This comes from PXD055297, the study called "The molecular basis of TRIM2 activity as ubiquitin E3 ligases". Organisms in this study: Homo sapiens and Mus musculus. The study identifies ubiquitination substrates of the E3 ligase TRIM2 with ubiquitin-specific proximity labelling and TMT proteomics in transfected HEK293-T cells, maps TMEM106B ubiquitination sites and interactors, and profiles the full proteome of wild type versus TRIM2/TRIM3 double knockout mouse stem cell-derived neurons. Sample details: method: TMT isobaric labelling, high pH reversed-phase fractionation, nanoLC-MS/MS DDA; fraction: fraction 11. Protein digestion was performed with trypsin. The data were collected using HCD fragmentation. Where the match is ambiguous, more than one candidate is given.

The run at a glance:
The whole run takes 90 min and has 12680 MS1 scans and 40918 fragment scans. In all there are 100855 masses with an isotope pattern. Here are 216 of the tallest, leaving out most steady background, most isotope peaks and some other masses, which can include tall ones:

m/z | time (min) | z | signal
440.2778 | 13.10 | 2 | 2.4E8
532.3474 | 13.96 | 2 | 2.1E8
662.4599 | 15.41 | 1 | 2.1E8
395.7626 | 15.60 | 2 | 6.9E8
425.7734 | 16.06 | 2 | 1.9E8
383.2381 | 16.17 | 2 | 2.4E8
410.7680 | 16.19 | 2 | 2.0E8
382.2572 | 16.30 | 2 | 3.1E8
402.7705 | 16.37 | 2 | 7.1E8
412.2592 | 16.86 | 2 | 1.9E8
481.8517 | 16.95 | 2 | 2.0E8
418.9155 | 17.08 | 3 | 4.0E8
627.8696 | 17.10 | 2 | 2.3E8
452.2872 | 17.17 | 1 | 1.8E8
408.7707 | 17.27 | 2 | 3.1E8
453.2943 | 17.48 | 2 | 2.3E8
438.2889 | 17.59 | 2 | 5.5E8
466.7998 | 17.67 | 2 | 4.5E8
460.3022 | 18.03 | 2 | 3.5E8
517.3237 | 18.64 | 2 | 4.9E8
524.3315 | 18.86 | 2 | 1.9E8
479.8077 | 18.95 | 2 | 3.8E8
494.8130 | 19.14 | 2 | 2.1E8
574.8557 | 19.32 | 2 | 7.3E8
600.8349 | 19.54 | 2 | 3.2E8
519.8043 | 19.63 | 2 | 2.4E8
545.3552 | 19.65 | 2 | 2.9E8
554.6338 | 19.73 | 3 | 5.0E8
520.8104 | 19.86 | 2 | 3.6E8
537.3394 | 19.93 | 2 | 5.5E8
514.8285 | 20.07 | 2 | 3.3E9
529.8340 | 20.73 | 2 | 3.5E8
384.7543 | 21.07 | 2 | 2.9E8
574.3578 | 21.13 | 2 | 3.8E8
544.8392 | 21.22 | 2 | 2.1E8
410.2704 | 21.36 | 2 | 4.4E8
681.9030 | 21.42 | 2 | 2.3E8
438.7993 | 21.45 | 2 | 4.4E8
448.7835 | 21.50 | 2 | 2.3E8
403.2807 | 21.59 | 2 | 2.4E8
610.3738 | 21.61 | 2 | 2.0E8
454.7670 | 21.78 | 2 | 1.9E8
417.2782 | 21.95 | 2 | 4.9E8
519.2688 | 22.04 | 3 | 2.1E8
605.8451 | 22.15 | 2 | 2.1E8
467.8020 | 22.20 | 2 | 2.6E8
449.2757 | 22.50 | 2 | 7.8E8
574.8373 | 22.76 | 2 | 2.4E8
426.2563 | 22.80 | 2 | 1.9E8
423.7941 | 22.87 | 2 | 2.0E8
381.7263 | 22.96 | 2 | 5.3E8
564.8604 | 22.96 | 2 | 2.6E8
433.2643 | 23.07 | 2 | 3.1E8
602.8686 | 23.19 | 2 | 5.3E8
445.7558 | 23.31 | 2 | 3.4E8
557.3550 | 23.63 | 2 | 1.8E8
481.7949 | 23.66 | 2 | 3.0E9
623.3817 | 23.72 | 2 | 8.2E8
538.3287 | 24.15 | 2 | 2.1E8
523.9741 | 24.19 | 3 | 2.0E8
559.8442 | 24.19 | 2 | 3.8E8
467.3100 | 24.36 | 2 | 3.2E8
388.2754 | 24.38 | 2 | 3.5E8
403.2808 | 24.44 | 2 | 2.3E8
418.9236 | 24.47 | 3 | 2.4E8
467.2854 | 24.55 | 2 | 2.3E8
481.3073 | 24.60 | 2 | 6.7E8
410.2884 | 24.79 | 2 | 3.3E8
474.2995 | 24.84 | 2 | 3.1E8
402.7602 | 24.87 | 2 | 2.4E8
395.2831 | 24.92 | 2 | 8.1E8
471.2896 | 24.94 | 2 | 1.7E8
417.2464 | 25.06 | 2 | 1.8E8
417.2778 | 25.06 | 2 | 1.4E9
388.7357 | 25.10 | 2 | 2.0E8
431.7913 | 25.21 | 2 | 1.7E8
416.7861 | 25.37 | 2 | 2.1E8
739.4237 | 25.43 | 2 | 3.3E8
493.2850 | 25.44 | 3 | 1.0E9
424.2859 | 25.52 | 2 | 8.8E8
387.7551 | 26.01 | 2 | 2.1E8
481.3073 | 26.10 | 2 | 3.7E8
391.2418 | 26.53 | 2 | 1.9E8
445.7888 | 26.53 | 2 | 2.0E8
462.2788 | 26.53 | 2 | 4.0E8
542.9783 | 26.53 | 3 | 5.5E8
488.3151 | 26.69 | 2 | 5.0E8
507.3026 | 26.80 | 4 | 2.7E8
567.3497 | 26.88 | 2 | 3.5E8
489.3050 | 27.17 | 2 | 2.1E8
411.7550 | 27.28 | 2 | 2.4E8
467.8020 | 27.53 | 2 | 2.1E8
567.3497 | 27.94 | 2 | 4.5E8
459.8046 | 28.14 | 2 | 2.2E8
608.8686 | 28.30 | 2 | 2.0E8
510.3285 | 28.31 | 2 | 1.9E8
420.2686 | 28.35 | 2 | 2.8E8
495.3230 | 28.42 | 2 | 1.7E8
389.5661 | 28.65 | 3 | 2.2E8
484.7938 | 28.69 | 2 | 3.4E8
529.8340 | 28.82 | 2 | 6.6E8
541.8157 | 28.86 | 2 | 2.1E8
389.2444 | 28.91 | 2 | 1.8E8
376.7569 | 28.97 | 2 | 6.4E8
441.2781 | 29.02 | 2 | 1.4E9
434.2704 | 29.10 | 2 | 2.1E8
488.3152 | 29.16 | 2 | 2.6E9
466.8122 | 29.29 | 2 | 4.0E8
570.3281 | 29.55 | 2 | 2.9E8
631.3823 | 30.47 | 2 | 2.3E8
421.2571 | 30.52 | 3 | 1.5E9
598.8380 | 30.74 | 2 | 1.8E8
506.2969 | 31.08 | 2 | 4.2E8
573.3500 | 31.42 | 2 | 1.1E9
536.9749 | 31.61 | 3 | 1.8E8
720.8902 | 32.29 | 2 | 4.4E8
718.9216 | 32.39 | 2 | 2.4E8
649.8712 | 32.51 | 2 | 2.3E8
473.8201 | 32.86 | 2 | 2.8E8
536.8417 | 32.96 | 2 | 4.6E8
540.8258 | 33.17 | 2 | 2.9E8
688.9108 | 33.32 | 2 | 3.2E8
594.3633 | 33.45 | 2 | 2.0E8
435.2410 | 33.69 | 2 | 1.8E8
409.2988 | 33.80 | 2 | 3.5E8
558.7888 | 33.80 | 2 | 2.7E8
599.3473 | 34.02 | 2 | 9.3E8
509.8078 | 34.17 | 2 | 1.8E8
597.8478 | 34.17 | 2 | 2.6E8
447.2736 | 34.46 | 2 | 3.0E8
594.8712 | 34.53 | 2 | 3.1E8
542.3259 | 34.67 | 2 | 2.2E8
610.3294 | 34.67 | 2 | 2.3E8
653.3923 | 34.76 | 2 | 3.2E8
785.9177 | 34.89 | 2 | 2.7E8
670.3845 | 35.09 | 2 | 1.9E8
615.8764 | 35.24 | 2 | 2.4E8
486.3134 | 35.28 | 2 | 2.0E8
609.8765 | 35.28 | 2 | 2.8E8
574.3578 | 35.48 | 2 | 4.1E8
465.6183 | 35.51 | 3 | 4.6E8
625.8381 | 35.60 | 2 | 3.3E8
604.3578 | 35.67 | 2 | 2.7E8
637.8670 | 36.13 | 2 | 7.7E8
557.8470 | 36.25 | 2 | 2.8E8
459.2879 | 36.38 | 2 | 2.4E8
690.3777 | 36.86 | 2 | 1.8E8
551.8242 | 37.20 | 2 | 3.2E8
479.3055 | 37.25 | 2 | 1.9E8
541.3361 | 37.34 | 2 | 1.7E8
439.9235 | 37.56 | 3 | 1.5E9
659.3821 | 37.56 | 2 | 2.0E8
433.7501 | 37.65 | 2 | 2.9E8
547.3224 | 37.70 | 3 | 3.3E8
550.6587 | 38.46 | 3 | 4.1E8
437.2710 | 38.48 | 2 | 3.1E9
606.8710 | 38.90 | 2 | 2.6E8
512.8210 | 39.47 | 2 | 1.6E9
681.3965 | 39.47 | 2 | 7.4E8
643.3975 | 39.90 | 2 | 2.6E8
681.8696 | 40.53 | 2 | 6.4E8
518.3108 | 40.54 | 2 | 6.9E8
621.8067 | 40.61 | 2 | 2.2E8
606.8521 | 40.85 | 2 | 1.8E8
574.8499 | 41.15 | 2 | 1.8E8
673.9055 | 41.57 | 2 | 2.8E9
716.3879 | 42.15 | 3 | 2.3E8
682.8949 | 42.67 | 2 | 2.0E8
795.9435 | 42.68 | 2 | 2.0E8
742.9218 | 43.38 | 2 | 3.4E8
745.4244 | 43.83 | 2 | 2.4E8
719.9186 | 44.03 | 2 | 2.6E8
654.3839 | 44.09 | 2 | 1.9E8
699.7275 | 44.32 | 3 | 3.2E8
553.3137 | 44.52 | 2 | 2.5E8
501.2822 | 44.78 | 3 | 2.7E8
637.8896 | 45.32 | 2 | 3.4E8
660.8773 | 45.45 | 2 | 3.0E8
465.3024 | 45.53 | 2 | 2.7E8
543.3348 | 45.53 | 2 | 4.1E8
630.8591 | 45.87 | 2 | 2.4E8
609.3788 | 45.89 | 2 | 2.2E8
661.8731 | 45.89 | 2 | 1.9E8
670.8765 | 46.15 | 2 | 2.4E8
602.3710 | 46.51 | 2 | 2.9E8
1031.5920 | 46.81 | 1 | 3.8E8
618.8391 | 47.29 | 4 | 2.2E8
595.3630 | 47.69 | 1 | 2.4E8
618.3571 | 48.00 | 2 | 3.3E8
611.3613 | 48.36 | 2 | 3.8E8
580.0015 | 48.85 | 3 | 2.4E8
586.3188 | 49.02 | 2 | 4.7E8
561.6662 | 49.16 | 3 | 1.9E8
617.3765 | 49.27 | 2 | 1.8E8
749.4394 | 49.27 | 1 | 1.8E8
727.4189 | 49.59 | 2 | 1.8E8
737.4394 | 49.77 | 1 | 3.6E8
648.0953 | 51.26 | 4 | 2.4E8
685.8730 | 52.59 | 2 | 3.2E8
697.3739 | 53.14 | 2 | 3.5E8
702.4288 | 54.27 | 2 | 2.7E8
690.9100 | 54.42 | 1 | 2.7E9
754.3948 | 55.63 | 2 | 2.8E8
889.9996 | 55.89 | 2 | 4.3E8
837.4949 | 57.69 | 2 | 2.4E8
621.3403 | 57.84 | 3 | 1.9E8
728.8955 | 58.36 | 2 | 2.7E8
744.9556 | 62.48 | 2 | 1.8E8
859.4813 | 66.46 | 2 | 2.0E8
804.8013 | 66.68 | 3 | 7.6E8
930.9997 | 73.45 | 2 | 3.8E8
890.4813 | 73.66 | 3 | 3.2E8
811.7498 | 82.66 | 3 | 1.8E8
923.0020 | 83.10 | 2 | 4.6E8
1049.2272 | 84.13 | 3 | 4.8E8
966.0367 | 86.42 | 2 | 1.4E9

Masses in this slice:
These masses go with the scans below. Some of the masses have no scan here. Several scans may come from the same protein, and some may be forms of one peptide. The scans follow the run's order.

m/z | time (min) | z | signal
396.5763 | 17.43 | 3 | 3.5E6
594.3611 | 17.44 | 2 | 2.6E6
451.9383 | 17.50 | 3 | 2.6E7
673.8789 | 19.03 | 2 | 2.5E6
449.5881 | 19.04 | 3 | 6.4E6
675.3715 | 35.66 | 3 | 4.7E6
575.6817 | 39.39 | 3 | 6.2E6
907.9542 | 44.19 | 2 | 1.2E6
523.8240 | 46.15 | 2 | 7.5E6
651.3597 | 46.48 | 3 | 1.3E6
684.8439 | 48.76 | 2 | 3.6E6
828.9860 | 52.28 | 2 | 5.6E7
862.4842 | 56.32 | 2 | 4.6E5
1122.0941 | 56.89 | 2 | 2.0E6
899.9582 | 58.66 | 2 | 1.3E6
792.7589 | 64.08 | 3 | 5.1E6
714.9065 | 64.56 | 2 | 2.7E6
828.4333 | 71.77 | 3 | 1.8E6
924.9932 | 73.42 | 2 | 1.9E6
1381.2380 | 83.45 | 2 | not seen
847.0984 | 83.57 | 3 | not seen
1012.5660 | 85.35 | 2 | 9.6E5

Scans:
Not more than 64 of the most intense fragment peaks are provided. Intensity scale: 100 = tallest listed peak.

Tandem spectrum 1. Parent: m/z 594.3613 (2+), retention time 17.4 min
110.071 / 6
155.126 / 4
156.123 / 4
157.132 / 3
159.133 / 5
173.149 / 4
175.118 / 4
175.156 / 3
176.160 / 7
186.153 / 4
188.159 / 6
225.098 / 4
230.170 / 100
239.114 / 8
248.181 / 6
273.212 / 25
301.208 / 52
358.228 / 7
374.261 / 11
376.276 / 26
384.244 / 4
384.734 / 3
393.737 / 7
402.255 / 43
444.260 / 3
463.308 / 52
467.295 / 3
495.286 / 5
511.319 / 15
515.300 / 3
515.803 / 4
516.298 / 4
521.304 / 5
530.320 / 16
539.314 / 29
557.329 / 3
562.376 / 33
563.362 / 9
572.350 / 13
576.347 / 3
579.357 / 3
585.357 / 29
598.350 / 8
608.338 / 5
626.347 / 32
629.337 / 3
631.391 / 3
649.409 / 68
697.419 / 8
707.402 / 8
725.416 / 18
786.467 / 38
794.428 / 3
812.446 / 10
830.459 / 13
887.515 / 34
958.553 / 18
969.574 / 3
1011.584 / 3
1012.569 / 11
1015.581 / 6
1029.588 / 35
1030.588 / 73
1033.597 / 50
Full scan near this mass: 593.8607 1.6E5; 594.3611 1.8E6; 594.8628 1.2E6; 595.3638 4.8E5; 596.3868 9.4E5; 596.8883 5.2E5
Interpretation: [+229.1629]-ATHSVSK[+229.1629]
Estimated confidence: near certain, 99%
From: Netrin receptor DCC (Dcc, P70211)
Matched peaks: 110.071 imm H; 225.098 int(HS); 230.170 cleaved tag; 239.114 int(TH); 273.212 a1; 301.208 b1; 374.261 a2; 376.276 y1; 384.244 b2-H2O; 384.734 y5-H2O 2+; 393.737 y5 2+; 402.255 b2; 444.260 y6 2+; 463.308 y2; 511.319 a3; 521.304 b3-H2O; 539.314 b3; 562.376 y3; 585.357 precursor-H2O 2+; 598.350 a4; 608.338 b4-H2O; 626.347 b4; 649.409 y4; 697.419 a5; 707.402 b5-H2O; 725.416 b5; 786.467 y5; 812.446 b6; 887.515 y6

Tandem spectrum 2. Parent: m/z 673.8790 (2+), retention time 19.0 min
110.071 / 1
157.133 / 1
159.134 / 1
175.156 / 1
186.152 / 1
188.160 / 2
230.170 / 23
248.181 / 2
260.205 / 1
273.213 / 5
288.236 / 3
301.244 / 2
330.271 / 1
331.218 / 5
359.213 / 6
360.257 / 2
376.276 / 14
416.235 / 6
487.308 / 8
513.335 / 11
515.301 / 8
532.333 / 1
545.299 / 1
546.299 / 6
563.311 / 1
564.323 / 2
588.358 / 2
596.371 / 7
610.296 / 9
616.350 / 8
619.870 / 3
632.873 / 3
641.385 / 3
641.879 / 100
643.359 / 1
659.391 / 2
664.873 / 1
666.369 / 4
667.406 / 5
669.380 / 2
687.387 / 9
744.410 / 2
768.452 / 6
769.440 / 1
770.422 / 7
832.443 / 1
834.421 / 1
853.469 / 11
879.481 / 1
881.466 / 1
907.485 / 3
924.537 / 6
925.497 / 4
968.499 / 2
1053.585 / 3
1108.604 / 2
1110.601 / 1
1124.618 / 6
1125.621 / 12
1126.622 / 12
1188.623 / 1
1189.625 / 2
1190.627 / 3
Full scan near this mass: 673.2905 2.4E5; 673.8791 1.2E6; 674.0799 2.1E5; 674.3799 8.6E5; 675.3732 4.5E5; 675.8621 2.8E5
Interpretation: [+229.1629]-EGVTAM[+15.9949]HK[+229.1629]
Estimated confidence: near certain, 99%
From: ATPase family AAA domain-containing protein 3A (Atad3a, Q925I1) (or a close relative)
Matched peaks: 110.071 imm H; 230.170 cleaved tag; 331.218 a1; 359.213 b1; 376.276 y1; 416.235 b2; 487.308 a3; 513.335 y2; 515.301 b3; 588.358 a4; 596.371 y3-CH4SO; 616.350 b4; 641.879 precursor-CH4SO 2+; 659.391 a5; 664.873 precursor-H2O 2+; 667.406 y4-CH4SO; 669.380 b5-H2O; 687.387 b5; 768.452 y5-CH4SO; 770.422 b6-CH4SO; 834.421 b6; 907.485 b7-CH4SO

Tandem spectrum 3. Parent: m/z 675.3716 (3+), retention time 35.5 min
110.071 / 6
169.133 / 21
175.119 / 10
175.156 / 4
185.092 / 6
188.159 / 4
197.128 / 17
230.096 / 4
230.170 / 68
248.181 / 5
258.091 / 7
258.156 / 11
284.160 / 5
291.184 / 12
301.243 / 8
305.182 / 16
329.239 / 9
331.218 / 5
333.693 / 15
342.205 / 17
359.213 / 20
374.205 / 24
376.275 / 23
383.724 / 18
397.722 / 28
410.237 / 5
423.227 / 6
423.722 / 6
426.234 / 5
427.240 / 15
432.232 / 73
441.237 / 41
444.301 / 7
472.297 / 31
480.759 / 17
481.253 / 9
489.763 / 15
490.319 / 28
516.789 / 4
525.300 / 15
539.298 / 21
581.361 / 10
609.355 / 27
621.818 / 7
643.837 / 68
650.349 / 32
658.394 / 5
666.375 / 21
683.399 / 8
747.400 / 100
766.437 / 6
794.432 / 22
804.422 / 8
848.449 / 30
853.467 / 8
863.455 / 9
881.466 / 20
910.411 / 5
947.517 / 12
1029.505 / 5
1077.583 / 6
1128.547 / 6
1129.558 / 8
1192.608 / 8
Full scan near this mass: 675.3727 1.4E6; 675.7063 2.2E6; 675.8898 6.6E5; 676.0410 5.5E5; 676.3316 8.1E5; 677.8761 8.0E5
Interpretation: [+229.1629]-ELHGQSPVVTPC[+57.0215]NK[+229.1629]
Estimated confidence: near certain, 99%
From: Cleavage and polyadenylation specificity factor subunit 6 (Cpsf6, Q6NVF9)
Matched peaks: 110.071 imm H; 169.133 int(PV-CO); 185.092 int(SP); 197.128 int(PV); 230.096 int(PC[+57.0215]-CO); 230.170 cleaved tag; 258.091 int(PC[+57.0215]); 284.160 int(SPV); 305.182 b3 2+; 331.218 a1; 333.693 b4 2+; 359.213 b1; 374.205 y4 2+; 376.275 y1; 397.722 b5 2+; 432.232 b6-H2O 2+; 441.237 b6 2+; 444.301 a2; 472.297 b2; 480.759 b7-H2O 2+; 481.253 b7-NH3 2+; 489.763 b7 2+; 490.319 y2; 539.298 b8 2+; 581.361 a3; 609.355 b3; 650.349 y3; 666.375 b4; 747.400 y4; 766.437 a5; 794.432 b5; 848.449 y5; 853.467 a6; 863.455 b6-H2O; 881.466 b6; 947.517 y6; 1077.583 b8

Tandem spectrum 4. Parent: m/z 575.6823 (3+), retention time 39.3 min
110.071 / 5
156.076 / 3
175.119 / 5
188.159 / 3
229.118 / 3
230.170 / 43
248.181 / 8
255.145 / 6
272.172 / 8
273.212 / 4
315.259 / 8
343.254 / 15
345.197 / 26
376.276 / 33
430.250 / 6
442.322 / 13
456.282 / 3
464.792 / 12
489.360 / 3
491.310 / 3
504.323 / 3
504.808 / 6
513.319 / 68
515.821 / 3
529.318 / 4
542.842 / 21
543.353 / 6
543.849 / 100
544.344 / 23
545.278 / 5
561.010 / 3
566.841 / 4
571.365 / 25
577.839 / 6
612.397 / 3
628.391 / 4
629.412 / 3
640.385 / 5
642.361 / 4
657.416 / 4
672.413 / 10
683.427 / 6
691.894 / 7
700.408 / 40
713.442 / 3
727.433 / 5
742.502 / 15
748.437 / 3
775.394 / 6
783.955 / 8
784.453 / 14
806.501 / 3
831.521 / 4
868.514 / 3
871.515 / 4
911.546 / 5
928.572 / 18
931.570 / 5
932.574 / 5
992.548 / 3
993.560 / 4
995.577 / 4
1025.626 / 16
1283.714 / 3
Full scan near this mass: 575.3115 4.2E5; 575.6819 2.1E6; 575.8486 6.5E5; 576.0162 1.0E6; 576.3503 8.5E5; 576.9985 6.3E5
Interpretation: [+229.1629]-LVEEPPTTK[+229.1629]PR
Estimated confidence: near certain, 99%
From: Ras-related protein Rab-32 (Rab32, Q9CZE3)
Matched peaks: 175.119 y1; 229.118 int(VE); 230.170 cleaved tag; 255.145 y2-NH3; 272.172 y2; 315.259 a1; 343.254 b1; 442.322 b2; 456.282 y6-NH3 2+; 464.792 y6 2+; 504.808 y7-NH3 2+; 513.319 y7 2+; 571.365 b3; 577.839 y8 2+; 612.397 y3-NH3; 642.361 y9 2+; 657.416 int(PTTK[+229.1629]); 672.413 a4; 691.894 y10 2+; 700.408 b4; 727.433 b9 2+; 831.521 y5; 911.546 y6-NH3; 928.572 y6; 1025.626 y7; 1283.714 y9

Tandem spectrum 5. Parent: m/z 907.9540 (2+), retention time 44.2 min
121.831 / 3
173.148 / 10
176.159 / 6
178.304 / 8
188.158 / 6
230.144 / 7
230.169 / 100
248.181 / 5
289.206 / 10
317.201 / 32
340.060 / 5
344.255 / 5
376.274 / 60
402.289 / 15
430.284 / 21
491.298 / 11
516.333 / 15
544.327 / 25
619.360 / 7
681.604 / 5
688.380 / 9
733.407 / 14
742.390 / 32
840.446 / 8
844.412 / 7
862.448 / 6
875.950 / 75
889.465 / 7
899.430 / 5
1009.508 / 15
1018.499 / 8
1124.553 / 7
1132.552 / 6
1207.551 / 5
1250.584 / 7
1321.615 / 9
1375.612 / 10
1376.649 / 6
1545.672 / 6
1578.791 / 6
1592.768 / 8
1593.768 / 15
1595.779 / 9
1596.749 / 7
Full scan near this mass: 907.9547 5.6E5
Interpretation: [+229.1629]-SLNM[+15.9949]DFENQDK[+229.1629]
Estimated confidence: near certain, 99%
From: Signal peptide peptidase-like 3 (Sppl3, Q9CUS9)
Matched peaks: 230.169 cleaved tag; 289.206 a1; 317.201 b1; 376.274 y1; 402.289 a2; 430.284 b2; 491.298 y2; 516.333 a3; 544.327 b3; 619.360 y3; 733.407 y4; 742.390 b5-CH4SO; 862.448 y5; 875.950 precursor-CH4SO 2+; 889.465 b6-CH4SO; 899.430 precursor-NH3 2+; 1009.508 y6; 1018.499 b7-CH4SO; 1124.553 y7; 1321.615 y9-CH4SO

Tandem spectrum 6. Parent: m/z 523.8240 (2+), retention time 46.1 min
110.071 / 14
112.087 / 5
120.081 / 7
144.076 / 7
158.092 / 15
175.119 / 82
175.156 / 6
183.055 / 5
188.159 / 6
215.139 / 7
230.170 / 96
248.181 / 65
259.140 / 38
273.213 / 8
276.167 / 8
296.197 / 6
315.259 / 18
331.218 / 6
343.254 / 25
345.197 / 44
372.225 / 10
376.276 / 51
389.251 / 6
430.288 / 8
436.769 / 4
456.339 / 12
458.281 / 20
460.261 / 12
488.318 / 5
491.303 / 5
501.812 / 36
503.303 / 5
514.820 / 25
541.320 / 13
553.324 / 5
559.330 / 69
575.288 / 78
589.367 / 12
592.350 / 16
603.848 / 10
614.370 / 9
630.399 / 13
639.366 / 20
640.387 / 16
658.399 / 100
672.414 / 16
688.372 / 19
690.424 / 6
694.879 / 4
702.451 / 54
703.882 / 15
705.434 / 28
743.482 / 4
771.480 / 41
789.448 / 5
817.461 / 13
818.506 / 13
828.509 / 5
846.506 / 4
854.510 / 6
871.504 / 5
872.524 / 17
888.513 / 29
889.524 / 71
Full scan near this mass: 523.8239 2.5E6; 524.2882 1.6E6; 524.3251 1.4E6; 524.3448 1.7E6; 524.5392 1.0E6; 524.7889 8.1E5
Interpretation: [+229.1629]-DLTVITR
Estimated confidence: near certain, 99%
From: Netrin receptor DCC (Dcc, P70211)
Matched peaks: 112.087 imm R-NH3; 158.092 y1-NH3; 175.119 y1; 215.139 int(LT); 230.170 cleaved tag; 259.140 y2-NH3; 276.167 y2; 345.197 b1; 372.225 y3-NH3; 389.251 y3; 430.288 a2; 458.281 b2; 488.318 y4; 514.820 precursor-H2O 2+; 541.320 b3-H2O; 559.330 b3; 589.367 y5; 630.399 a4; 640.387 b4-H2O; 658.399 b4; 702.451 y6; 743.482 a5; 771.480 b5; 872.524 b6

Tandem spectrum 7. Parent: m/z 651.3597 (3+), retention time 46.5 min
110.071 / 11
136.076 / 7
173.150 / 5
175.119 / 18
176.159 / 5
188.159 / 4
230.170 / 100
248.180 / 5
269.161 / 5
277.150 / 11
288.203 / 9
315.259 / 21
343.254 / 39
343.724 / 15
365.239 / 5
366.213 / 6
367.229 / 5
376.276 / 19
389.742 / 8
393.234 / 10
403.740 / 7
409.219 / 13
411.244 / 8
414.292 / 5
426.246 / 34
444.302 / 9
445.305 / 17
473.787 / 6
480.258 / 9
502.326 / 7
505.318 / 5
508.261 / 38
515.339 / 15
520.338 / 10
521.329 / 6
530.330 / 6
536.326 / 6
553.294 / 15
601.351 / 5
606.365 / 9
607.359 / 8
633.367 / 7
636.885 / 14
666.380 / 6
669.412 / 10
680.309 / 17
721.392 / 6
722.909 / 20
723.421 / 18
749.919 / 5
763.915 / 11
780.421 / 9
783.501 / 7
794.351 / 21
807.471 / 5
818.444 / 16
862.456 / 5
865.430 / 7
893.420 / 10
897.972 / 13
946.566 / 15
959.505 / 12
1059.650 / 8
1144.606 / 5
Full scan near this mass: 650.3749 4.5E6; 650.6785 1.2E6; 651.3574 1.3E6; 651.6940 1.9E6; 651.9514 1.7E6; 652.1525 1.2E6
Interpretation: [+229.1629]-YN[+0.9840]GDNVIYK[+229.1629]PPGR
Estimated confidence: near certain, 99%
From: Endoplasmic reticulum resident protein 44 (Erp44, Q9D1Q6)
Matched peaks: 136.076 imm Y; 175.119 y1; 230.170 cleaved tag; 365.239 a1; 393.234 b1; 409.219 y4-NH3; 426.246 y4; 473.787 y6 2+; 508.261 b2; 530.330 y7 2+; 636.885 y9 2+; 680.309 b4; 722.909 y11 2+; 763.915 b9 2+; 780.421 y12 2+; 783.501 y5; 794.351 b5; 865.430 a6; 893.420 b6; 946.566 y6; 1059.650 y7

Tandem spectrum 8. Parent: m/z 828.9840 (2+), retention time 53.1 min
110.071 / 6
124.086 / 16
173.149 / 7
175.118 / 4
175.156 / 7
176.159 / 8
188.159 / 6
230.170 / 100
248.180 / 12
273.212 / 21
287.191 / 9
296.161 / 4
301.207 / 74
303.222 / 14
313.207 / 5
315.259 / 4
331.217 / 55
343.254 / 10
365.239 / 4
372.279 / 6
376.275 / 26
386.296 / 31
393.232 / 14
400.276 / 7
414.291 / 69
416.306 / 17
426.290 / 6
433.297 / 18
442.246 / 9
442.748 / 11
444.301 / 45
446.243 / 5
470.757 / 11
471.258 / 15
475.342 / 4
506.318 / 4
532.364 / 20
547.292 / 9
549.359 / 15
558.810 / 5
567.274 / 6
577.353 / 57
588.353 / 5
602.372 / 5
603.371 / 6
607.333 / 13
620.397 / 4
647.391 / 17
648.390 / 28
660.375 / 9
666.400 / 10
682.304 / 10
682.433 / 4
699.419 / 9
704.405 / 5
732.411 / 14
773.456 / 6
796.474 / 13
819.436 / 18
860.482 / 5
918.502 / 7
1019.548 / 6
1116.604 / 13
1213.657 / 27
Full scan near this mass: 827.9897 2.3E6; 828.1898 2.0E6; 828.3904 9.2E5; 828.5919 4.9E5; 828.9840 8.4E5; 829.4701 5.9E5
Interpretation: [+229.1629]-TLPPTVGDDVGK[+229.1629]
Estimated confidence: near certain, 99%
From: Cleavage and polyadenylation specificity factor subunit 6 (Cpsf6, Q6NVF9)
Matched peaks: 230.170 cleaved tag; 296.161 int(PPT); 303.222 a1; 331.217 b1; 376.275 y1; 416.306 a2; 426.290 b2-H2O; 433.297 y2; 444.301 b2; 532.364 y3; 558.810 y9 2+; 567.274 int(PPTVGD); 607.333 y10 2+; 620.397 b4-H2O; 647.391 y4; 819.436 y6; 918.502 y7; 1019.548 y8; 1116.604 y9; 1213.657 y10

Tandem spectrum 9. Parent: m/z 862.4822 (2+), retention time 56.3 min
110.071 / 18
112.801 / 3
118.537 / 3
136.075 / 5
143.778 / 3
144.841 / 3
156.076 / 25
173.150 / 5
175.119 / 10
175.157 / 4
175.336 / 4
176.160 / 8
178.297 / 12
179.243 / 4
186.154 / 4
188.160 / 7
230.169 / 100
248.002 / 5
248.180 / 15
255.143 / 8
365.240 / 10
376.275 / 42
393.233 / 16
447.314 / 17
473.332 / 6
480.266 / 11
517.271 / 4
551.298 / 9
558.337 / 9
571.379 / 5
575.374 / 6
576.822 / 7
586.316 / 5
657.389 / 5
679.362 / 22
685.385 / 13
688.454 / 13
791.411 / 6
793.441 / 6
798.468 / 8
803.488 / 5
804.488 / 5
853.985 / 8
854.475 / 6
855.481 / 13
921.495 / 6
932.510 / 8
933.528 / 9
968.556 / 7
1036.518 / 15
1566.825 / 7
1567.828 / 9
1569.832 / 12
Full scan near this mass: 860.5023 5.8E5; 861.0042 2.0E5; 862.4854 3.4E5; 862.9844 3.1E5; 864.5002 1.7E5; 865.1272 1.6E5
Interpretation: [+229.1629]-YSAQIEDLQAK[+229.1629]
Estimated confidence: near certain, 99%
From: Ski oncogene (Ski, B1AUF1)
Matched peaks: 136.075 imm Y; 230.169 cleaved tag; 365.240 a1; 376.275 y1; 393.233 b1; 447.314 y2; 480.266 b2; 551.298 b3; 558.337 y3-NH3; 575.374 y3; 679.362 b4; 688.454 y4; 803.488 y5; 804.488 y5 13C; 853.985 precursor-NH3 2+; 921.495 b6; 932.510 y6; 1036.518 b7

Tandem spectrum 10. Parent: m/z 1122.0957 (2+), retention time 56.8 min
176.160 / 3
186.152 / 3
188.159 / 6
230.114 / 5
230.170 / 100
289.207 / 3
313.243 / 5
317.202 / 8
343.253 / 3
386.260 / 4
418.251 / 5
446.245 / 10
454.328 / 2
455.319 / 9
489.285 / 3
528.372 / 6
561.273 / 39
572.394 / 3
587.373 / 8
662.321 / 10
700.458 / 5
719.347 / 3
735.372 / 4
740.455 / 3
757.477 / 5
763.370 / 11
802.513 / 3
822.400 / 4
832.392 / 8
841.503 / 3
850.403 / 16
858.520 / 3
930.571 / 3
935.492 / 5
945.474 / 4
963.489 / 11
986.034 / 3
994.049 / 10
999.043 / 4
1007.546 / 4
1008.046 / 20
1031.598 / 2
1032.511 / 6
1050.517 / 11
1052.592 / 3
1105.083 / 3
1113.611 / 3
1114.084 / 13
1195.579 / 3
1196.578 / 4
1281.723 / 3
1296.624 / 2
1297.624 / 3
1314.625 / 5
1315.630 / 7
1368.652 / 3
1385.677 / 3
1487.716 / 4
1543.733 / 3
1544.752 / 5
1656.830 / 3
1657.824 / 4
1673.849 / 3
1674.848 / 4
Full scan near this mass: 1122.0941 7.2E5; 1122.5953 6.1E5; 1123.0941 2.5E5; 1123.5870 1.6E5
Interpretation: [+229.1629]-SEDTTSLSYTATGLK[+229.1629]PN
Estimated confidence: near certain, 99%
From: Netrin receptor DCC (Dcc, P70211)
Matched peaks: 230.114 y2; 230.170 cleaved tag; 289.207 a1; 317.202 b1; 418.251 a2; 446.245 b2; 455.319 int(K[+229.1629]P); 528.372 int(GLK[+229.1629]); 561.273 b3; 587.373 y3; 662.321 b4; 700.458 y4; 735.372 a5; 740.455 y5-NH3; 757.477 y5; 763.370 b5; 832.392 b6-H2O; 841.503 y6-NH3; 850.403 b6; 858.520 y6; 935.492 a7; 945.474 b7-H2O; 963.489 b7; 999.043 b15-NH3 2+; 1007.546 b15 2+; 1032.511 b8-H2O; 1050.517 b8; 1195.579 b9-H2O; 1196.578 b9-H2O 13C; 1296.624 b10-H2O; 1297.624 b10-H2O 13C; 1314.625 b10; 1315.630 b10 13C; 1385.677 b11; 1543.733 b13; 1656.830 b14; 1657.824 b14 13C

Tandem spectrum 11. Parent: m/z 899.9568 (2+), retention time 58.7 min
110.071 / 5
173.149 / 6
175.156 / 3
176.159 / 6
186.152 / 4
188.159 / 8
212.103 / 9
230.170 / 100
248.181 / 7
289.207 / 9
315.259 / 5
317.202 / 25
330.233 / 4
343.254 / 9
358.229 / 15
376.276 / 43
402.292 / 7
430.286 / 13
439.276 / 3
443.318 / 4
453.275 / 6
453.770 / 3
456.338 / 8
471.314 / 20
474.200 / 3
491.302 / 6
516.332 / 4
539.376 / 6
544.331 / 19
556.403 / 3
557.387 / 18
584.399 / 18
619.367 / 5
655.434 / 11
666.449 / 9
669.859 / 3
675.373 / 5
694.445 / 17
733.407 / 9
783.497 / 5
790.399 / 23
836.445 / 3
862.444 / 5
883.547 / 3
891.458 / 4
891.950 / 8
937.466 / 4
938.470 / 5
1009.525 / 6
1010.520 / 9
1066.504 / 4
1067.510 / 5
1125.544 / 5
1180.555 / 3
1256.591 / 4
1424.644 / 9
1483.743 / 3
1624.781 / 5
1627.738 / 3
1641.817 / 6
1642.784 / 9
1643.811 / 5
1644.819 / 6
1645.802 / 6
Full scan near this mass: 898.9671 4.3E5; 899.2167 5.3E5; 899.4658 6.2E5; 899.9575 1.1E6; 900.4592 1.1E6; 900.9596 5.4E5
Against scan 5, this peptide measures about 15.99 Da lighter. The peaks in common include that scan's b2, b3, y1, y2, y3, y4, y5 and y6.
Interpretation: [+229.1629]-SLNMDFENQDK[+229.1629]
Estimated confidence: near certain, 99%
From: Signal peptide peptidase-like 3 (Sppl3, Q9CUS9)
Matched peaks: 230.170 cleaved tag; 289.207 a1; 317.202 b1; 376.276 y1; 402.292 a2; 430.286 b2; 474.200 int(LNMD); 491.302 y2; 516.332 a3; 544.331 b3; 619.367 y3; 675.373 b4; 733.407 y4; 790.399 b5; 862.444 y5; 937.466 b6; 938.470 b6 13C; 1009.525 y6; 1066.504 b7; 1067.510 b7 13C; 1180.555 b8

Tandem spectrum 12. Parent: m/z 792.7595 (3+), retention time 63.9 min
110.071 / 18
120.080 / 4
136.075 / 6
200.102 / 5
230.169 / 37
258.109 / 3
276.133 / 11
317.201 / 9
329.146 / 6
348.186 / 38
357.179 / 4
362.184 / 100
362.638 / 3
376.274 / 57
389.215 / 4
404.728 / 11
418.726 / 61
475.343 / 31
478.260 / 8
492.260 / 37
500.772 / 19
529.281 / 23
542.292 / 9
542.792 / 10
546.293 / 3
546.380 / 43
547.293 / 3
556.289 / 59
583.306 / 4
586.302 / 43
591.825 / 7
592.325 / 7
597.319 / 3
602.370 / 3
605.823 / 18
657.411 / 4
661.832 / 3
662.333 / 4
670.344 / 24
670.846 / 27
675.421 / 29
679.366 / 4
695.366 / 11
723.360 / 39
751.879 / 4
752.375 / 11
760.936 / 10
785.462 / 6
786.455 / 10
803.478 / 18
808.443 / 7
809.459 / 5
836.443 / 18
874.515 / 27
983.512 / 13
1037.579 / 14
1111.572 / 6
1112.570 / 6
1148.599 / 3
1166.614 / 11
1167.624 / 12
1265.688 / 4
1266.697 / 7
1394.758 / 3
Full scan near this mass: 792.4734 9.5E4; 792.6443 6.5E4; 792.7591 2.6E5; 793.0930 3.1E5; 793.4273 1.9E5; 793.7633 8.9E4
Interpretation: [+229.1629]-SPDGHLFQVEYAQEAVK[+229.1629]
Estimated confidence: near certain, 99%
From: Proteasome subunit alpha type-7 (Psma7, Q9Z2U0) (or a close relative)
Matched peaks: 110.071 imm H; 120.080 imm F; 136.075 imm Y; 200.102 int(AQ); 230.169 cleaved tag; 258.109 int(QE); 276.133 int(FQ); 317.201 b1; 329.146 int(AQE); 357.179 int(QVE); 362.184 b5 2+; 376.274 y1; 389.215 int(LFQ); 418.726 b6 2+; 475.343 y2; 492.260 b7 2+; 529.281 b3; 546.380 y3; 556.289 b8 2+; 586.302 b4; 605.823 b9 2+; 657.411 y4-H2O; 661.832 b10-NH3 2+; 662.333 b10-NH3 2+ 13C; 670.344 b10 2+; 670.846 b10 2+ 13C; 675.421 y4; 695.366 a5; 723.360 b5; 751.879 b11 2+; 786.455 y5-NH3; 803.478 y5; 836.443 b6; 874.515 y6; 983.512 b7; 1037.579 y7; 1111.572 b8; 1112.570 b8 13C; 1166.614 y8; 1167.624 y8 13C; 1265.688 y9

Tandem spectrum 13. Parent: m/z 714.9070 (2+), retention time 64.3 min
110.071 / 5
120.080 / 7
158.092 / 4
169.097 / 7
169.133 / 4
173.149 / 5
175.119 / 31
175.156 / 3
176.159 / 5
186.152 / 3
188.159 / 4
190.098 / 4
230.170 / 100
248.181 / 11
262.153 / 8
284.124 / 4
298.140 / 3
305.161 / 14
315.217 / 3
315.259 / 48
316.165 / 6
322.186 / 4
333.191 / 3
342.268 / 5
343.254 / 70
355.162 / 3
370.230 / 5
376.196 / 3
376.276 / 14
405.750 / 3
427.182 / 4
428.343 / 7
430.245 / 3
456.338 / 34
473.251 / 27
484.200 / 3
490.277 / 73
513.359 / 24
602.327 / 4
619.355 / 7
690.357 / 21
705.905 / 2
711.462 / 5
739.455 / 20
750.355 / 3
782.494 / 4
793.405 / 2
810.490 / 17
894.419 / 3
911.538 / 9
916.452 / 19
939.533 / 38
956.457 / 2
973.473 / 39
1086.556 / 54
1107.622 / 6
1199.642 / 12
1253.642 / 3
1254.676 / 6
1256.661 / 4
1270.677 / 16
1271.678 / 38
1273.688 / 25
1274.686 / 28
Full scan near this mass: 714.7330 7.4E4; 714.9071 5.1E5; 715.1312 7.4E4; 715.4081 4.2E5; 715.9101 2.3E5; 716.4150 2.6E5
Interpretation: [+229.1629]-ILGPEAEPAFR
Estimated confidence: near certain, 99%
From: Probable glutathione peroxidase 8 (Gpx8, Q9D7B7)
Matched peaks: 120.080 imm F; 158.092 y1-NH3; 169.097 int(PA); 175.119 y1; 230.170 cleaved tag; 284.124 int(GPE); 298.140 int(PEA); 305.161 y2-NH3; 315.259 a1; 316.165 int(PAF); 322.186 y2; 343.254 b1; 355.162 int(GPEA); 376.196 y3-NH3; 427.182 int(PEAE); 428.343 a2; 456.338 b2; 473.251 y4-NH3; 490.277 y4; 513.359 b3; 690.357 y6; 705.905 precursor-H2O 2+; 711.462 a5; 739.455 b5; 782.494 a6; 810.490 b6; 911.538 a7; 916.452 y8; 939.533 b7; 973.473 y9; 1086.556 y10; 1107.622 b9

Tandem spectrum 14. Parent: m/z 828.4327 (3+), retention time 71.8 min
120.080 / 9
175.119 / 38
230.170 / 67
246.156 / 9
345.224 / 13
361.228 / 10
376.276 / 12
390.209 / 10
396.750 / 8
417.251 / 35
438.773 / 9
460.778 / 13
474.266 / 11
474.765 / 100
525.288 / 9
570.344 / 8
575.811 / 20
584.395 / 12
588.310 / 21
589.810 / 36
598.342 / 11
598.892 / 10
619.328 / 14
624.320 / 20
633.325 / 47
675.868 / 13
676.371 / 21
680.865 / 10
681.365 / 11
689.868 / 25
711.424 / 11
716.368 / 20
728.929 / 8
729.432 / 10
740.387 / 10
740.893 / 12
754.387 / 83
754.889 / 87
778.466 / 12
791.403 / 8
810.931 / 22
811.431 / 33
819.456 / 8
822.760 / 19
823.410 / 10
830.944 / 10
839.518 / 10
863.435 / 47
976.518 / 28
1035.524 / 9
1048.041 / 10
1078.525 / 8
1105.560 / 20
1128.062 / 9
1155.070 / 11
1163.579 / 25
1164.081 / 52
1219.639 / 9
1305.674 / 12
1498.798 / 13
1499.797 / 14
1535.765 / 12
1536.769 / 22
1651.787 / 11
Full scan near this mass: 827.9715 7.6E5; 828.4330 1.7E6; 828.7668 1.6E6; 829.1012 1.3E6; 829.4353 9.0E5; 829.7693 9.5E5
Interpretation: [+229.1629]-MK[+229.1629]DDTESLEIFQNEVAR
Estimated confidence: near certain, 99%
From: Endoplasmic reticulum resident protein 44 (Erp44, Q9D1Q6)
Matched peaks: 120.080 imm F; 175.119 y1; 230.170 cleaved tag; 246.156 y2; 345.224 y3; 417.251 b3 2+; 474.266 y4; 474.765 b4 2+; 525.288 b5 2+; 588.310 y5; 589.810 b6 2+; 624.320 b7-H2O 2+; 633.325 b7 2+; 680.865 b8-H2O 2+; 681.365 b8-H2O 2+ 13C; 689.868 b8 2+; 716.368 y6; 754.387 b9 2+; 754.889 b9 2+ 13C; 810.931 b10 2+; 811.431 b10 2+ 13C; 822.760 precursor-NH3 3+; 863.435 y7; 976.518 y8; 1105.560 y9; 1305.674 y11; 1535.765 y13; 1536.769 y13 13C

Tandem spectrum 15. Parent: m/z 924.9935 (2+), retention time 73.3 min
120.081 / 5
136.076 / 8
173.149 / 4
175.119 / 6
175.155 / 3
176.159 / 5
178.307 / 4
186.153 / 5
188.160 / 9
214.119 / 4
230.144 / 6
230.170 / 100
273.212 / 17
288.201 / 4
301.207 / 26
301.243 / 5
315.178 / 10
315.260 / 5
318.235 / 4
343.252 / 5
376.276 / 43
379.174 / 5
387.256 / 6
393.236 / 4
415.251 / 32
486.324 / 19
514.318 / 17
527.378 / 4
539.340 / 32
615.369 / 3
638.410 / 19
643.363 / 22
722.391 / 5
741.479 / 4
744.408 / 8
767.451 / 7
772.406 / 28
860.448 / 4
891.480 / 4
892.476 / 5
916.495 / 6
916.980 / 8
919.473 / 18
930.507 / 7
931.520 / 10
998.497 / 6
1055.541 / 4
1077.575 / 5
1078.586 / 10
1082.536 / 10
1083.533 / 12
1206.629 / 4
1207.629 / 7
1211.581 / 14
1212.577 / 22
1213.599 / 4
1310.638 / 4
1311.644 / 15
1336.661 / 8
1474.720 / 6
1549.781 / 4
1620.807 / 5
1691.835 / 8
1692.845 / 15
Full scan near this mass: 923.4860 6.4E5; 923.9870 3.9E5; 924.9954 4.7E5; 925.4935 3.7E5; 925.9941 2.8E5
Interpretation: [+229.1629]-ANVEEFYEVYK[+229.1629]
Estimated confidence: near certain, 99%
From: Nucleoside diphosphate kinase homolog 7 (Nme7, Q9QXL8)
Matched peaks: 120.081 imm F; 136.076 imm Y; 214.119 int(NV); 230.170 cleaved tag; 273.212 a1; 301.207 b1; 376.276 y1; 387.256 a2; 415.251 b2; 486.324 a3; 514.318 b3; 539.340 y2; 615.369 a4; 638.410 y3; 643.363 b4; 744.408 a5; 767.451 y4; 772.406 b5; 891.480 a6; 892.476 a6 13C; 919.473 b6; 930.507 y5; 1077.575 y6; 1082.536 b7; 1083.533 b7 13C; 1206.629 y7; 1211.581 b8; 1310.638 b9

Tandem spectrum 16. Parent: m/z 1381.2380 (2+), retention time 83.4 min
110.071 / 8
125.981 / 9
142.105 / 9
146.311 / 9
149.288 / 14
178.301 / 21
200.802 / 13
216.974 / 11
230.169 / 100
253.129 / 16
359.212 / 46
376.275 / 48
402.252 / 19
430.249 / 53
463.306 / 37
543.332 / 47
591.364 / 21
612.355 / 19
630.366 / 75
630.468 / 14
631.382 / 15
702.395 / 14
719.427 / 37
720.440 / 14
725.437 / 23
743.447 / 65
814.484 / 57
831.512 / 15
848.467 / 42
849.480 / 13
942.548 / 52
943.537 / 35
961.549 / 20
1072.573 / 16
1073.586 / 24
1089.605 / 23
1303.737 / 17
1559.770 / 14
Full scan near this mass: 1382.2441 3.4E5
Interpretation: [+229.1629]-EALSLAQMQEQTLQLEQQSK[+229.1629]
Estimated confidence: near certain, 99%
From: ATPase family AAA domain-containing protein 3A (Atad3a, Q925I1)
Matched peaks: 230.169 cleaved tag; 359.212 b1; 376.275 y1; 402.252 a2; 430.249 b2; 463.306 y2; 543.332 b3; 591.364 y3; 612.355 b4-H2O; 630.366 b4; 702.395 y4-NH3; 719.427 y4; 725.437 b5-H2O; 743.447 b5; 814.484 b6; 848.467 y5; 942.548 b7; 943.537 y6-H2O; 961.549 y6; 1072.573 y7-NH3; 1073.586 b8; 1089.605 y7; 1303.737 y9

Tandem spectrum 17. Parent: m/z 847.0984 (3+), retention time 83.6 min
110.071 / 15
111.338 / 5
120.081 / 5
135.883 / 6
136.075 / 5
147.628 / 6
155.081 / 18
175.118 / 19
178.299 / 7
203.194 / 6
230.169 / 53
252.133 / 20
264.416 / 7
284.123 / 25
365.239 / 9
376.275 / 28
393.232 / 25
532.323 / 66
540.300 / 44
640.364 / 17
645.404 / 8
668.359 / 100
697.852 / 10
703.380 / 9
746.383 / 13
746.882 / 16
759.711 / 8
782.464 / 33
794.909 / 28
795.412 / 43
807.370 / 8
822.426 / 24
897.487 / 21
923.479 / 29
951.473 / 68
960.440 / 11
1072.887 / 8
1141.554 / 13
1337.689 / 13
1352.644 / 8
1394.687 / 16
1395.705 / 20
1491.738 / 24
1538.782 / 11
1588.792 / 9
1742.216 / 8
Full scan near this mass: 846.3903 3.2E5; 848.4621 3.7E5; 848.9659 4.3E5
Interpretation: [+229.1629]-YFQPGEPPGPVEDDHIPFLR
Estimated confidence: near certain, 99%
From: Glutaminyl-peptide cyclotransferase-like protein (Qpctl, Q8BH73)
Matched peaks: 110.071 imm H; 120.081 imm F; 136.075 imm Y; 155.081 int(PG); 175.118 y1; 230.169 cleaved tag; 252.133 int(PPG); 284.123 int(PGE); 365.239 a1; 393.232 b1; 532.323 y4; 540.300 b2; 640.364 a3; 645.404 y5; 668.359 b3; 697.852 y12 2+; 746.383 y13 2+; 746.882 y13 2+ 13C; 782.464 y6; 794.909 y14 2+; 795.412 y14 2+ 13C; 822.426 b5; 897.487 y7; 923.479 a6; 951.473 b6; 1141.554 y9; 1337.689 y11; 1394.687 y12; 1491.738 y13; 1588.792 y14

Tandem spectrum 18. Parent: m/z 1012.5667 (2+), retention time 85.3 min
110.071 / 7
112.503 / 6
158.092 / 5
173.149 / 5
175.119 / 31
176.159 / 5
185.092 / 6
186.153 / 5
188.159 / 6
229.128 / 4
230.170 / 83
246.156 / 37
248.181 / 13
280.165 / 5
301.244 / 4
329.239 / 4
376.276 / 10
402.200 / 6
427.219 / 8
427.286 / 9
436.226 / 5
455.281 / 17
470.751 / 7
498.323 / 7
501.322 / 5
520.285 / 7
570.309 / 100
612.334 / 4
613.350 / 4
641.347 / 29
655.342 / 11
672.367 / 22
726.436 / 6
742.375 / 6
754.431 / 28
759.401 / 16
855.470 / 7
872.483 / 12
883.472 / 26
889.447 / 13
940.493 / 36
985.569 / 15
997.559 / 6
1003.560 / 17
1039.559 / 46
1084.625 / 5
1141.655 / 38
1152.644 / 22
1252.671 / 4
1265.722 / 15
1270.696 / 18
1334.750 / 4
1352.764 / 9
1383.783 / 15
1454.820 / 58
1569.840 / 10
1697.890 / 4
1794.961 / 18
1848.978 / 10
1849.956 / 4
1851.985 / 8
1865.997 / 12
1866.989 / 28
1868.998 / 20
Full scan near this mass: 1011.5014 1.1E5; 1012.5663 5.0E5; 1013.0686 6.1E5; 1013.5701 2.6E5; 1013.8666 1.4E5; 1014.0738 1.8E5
Interpretation: [+229.1629]-PQDALEGVILSPSLEAR
Estimated confidence: near certain, 99%
From: ATPase family AAA domain-containing protein 3A (Atad3a, Q925I1)
Matched peaks: 158.092 y1-NH3; 175.119 y1; 185.092 int(SP); 229.128 y2-NH3; 230.170 cleaved tag; 246.156 y2; 427.219 int(PSLE); 427.286 a2; 455.281 b2; 570.309 b3; 613.350 a4; 641.347 b4; 655.342 y6-NH3; 672.367 y6; 726.436 a5; 742.375 y7-NH3; 754.431 b5; 759.401 y7; 872.483 y8; 883.472 b6; 940.493 b7; 985.569 y9; 1003.560 precursor-H2O 2+; 1039.559 b8; 1084.625 y10; 1141.655 y11; 1152.644 b9; 1265.722 b10; 1270.696 y12; 1334.750 b11-H2O; 1352.764 b11; 1383.783 y13; 1454.820 y14; 1569.840 y15; 1697.890 y16

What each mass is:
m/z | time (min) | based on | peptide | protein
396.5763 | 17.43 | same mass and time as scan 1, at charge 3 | [+229.1629]-ATHSVSK[+229.1629] | Dcc
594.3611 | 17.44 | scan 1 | [+229.1629]-ATHSVSK[+229.1629] | Dcc
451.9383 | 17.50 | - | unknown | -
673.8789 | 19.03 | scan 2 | [+229.1629]-EGVTAM[+15.9949]HK[+229.1629] | Atad3a (or a close relative)
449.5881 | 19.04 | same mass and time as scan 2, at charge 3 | [+229.1629]-EGVTAM[+15.9949]HK[+229.1629] | Atad3a (or a close relative)
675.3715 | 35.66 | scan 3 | [+229.1629]-ELHGQSPVVTPC[+57.0215]NK[+229.1629] | Cpsf6
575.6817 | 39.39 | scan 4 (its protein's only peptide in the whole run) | [+229.1629]-LVEEPPTTK[+229.1629]PR | Rab32 (rests on one peptide)
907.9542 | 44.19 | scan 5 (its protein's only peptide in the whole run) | [+229.1629]-SLNM[+15.9949]DFENQDK[+229.1629] | Sppl3 (rests on one peptide)
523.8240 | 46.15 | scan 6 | [+229.1629]-DLTVITR | Dcc
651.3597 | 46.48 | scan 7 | [+229.1629]-YN[+0.9840]GDNVIYK[+229.1629]PPGR | Erp44
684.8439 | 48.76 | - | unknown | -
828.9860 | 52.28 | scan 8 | [+229.1629]-TLPPTVGDDVGK[+229.1629] | Cpsf6
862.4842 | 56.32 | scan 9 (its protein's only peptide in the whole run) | [+229.1629]-YSAQIEDLQAK[+229.1629] | Ski (rests on one peptide)
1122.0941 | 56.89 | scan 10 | [+229.1629]-SEDTTSLSYTATGLK[+229.1629]PN | Dcc
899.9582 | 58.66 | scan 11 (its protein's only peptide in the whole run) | [+229.1629]-SLNMDFENQDK[+229.1629] | Sppl3 (rests on one peptide)
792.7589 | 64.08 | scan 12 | [+229.1629]-SPDGHLFQVEYAQEAVK[+229.1629] | Psma7 (or a close relative)
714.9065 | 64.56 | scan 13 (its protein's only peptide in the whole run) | [+229.1629]-ILGPEAEPAFR | Gpx8 (rests on one peptide)
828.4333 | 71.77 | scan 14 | [+229.1629]-MK[+229.1629]DDTESLEIFQNEVAR | Erp44
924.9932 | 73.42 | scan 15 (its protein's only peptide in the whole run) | [+229.1629]-ANVEEFYEVYK[+229.1629] | Nme7 (rests on one peptide)
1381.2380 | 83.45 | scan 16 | [+229.1629]-EALSLAQMQEQTLQLEQQSK[+229.1629] | Atad3a
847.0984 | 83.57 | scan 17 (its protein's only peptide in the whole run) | [+229.1629]-YFQPGEPPGPVEDDHIPFLR | Qpctl (rests on one peptide)
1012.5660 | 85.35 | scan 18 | [+229.1629]-PQDALEGVILSPSLEAR | Atad3a

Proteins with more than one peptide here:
- Scans 1, 6 and 10: 3 peptides of Netrin receptor DCC (Dcc, P70211). These scans cover residues 897-913, 950-956 and 1134-1140 of its 1447 residues.
- Scans 2, 16 and 18: 3 peptides of ATPase family AAA domain-containing protein 3A (Atad3a, Q925I1). These scans cover residues 72-91, 310-326 and 386-393 of its 591 residues. 1 of the peptides could also come from a close relative.
- Scans 3 and 8: 2 peptides of Cleavage and polyadenylation specificity factor subunit 6 (Cpsf6, Q6NVF9). These scans cover residues 55-66 and 148-161 of its 551 residues.
- Scans 7 and 14: 2 peptides of Endoplasmic reticulum resident protein 44 (Erp44, Q9D1Q6). These scans cover residues 204-216 and 269-285 of its 406 residues.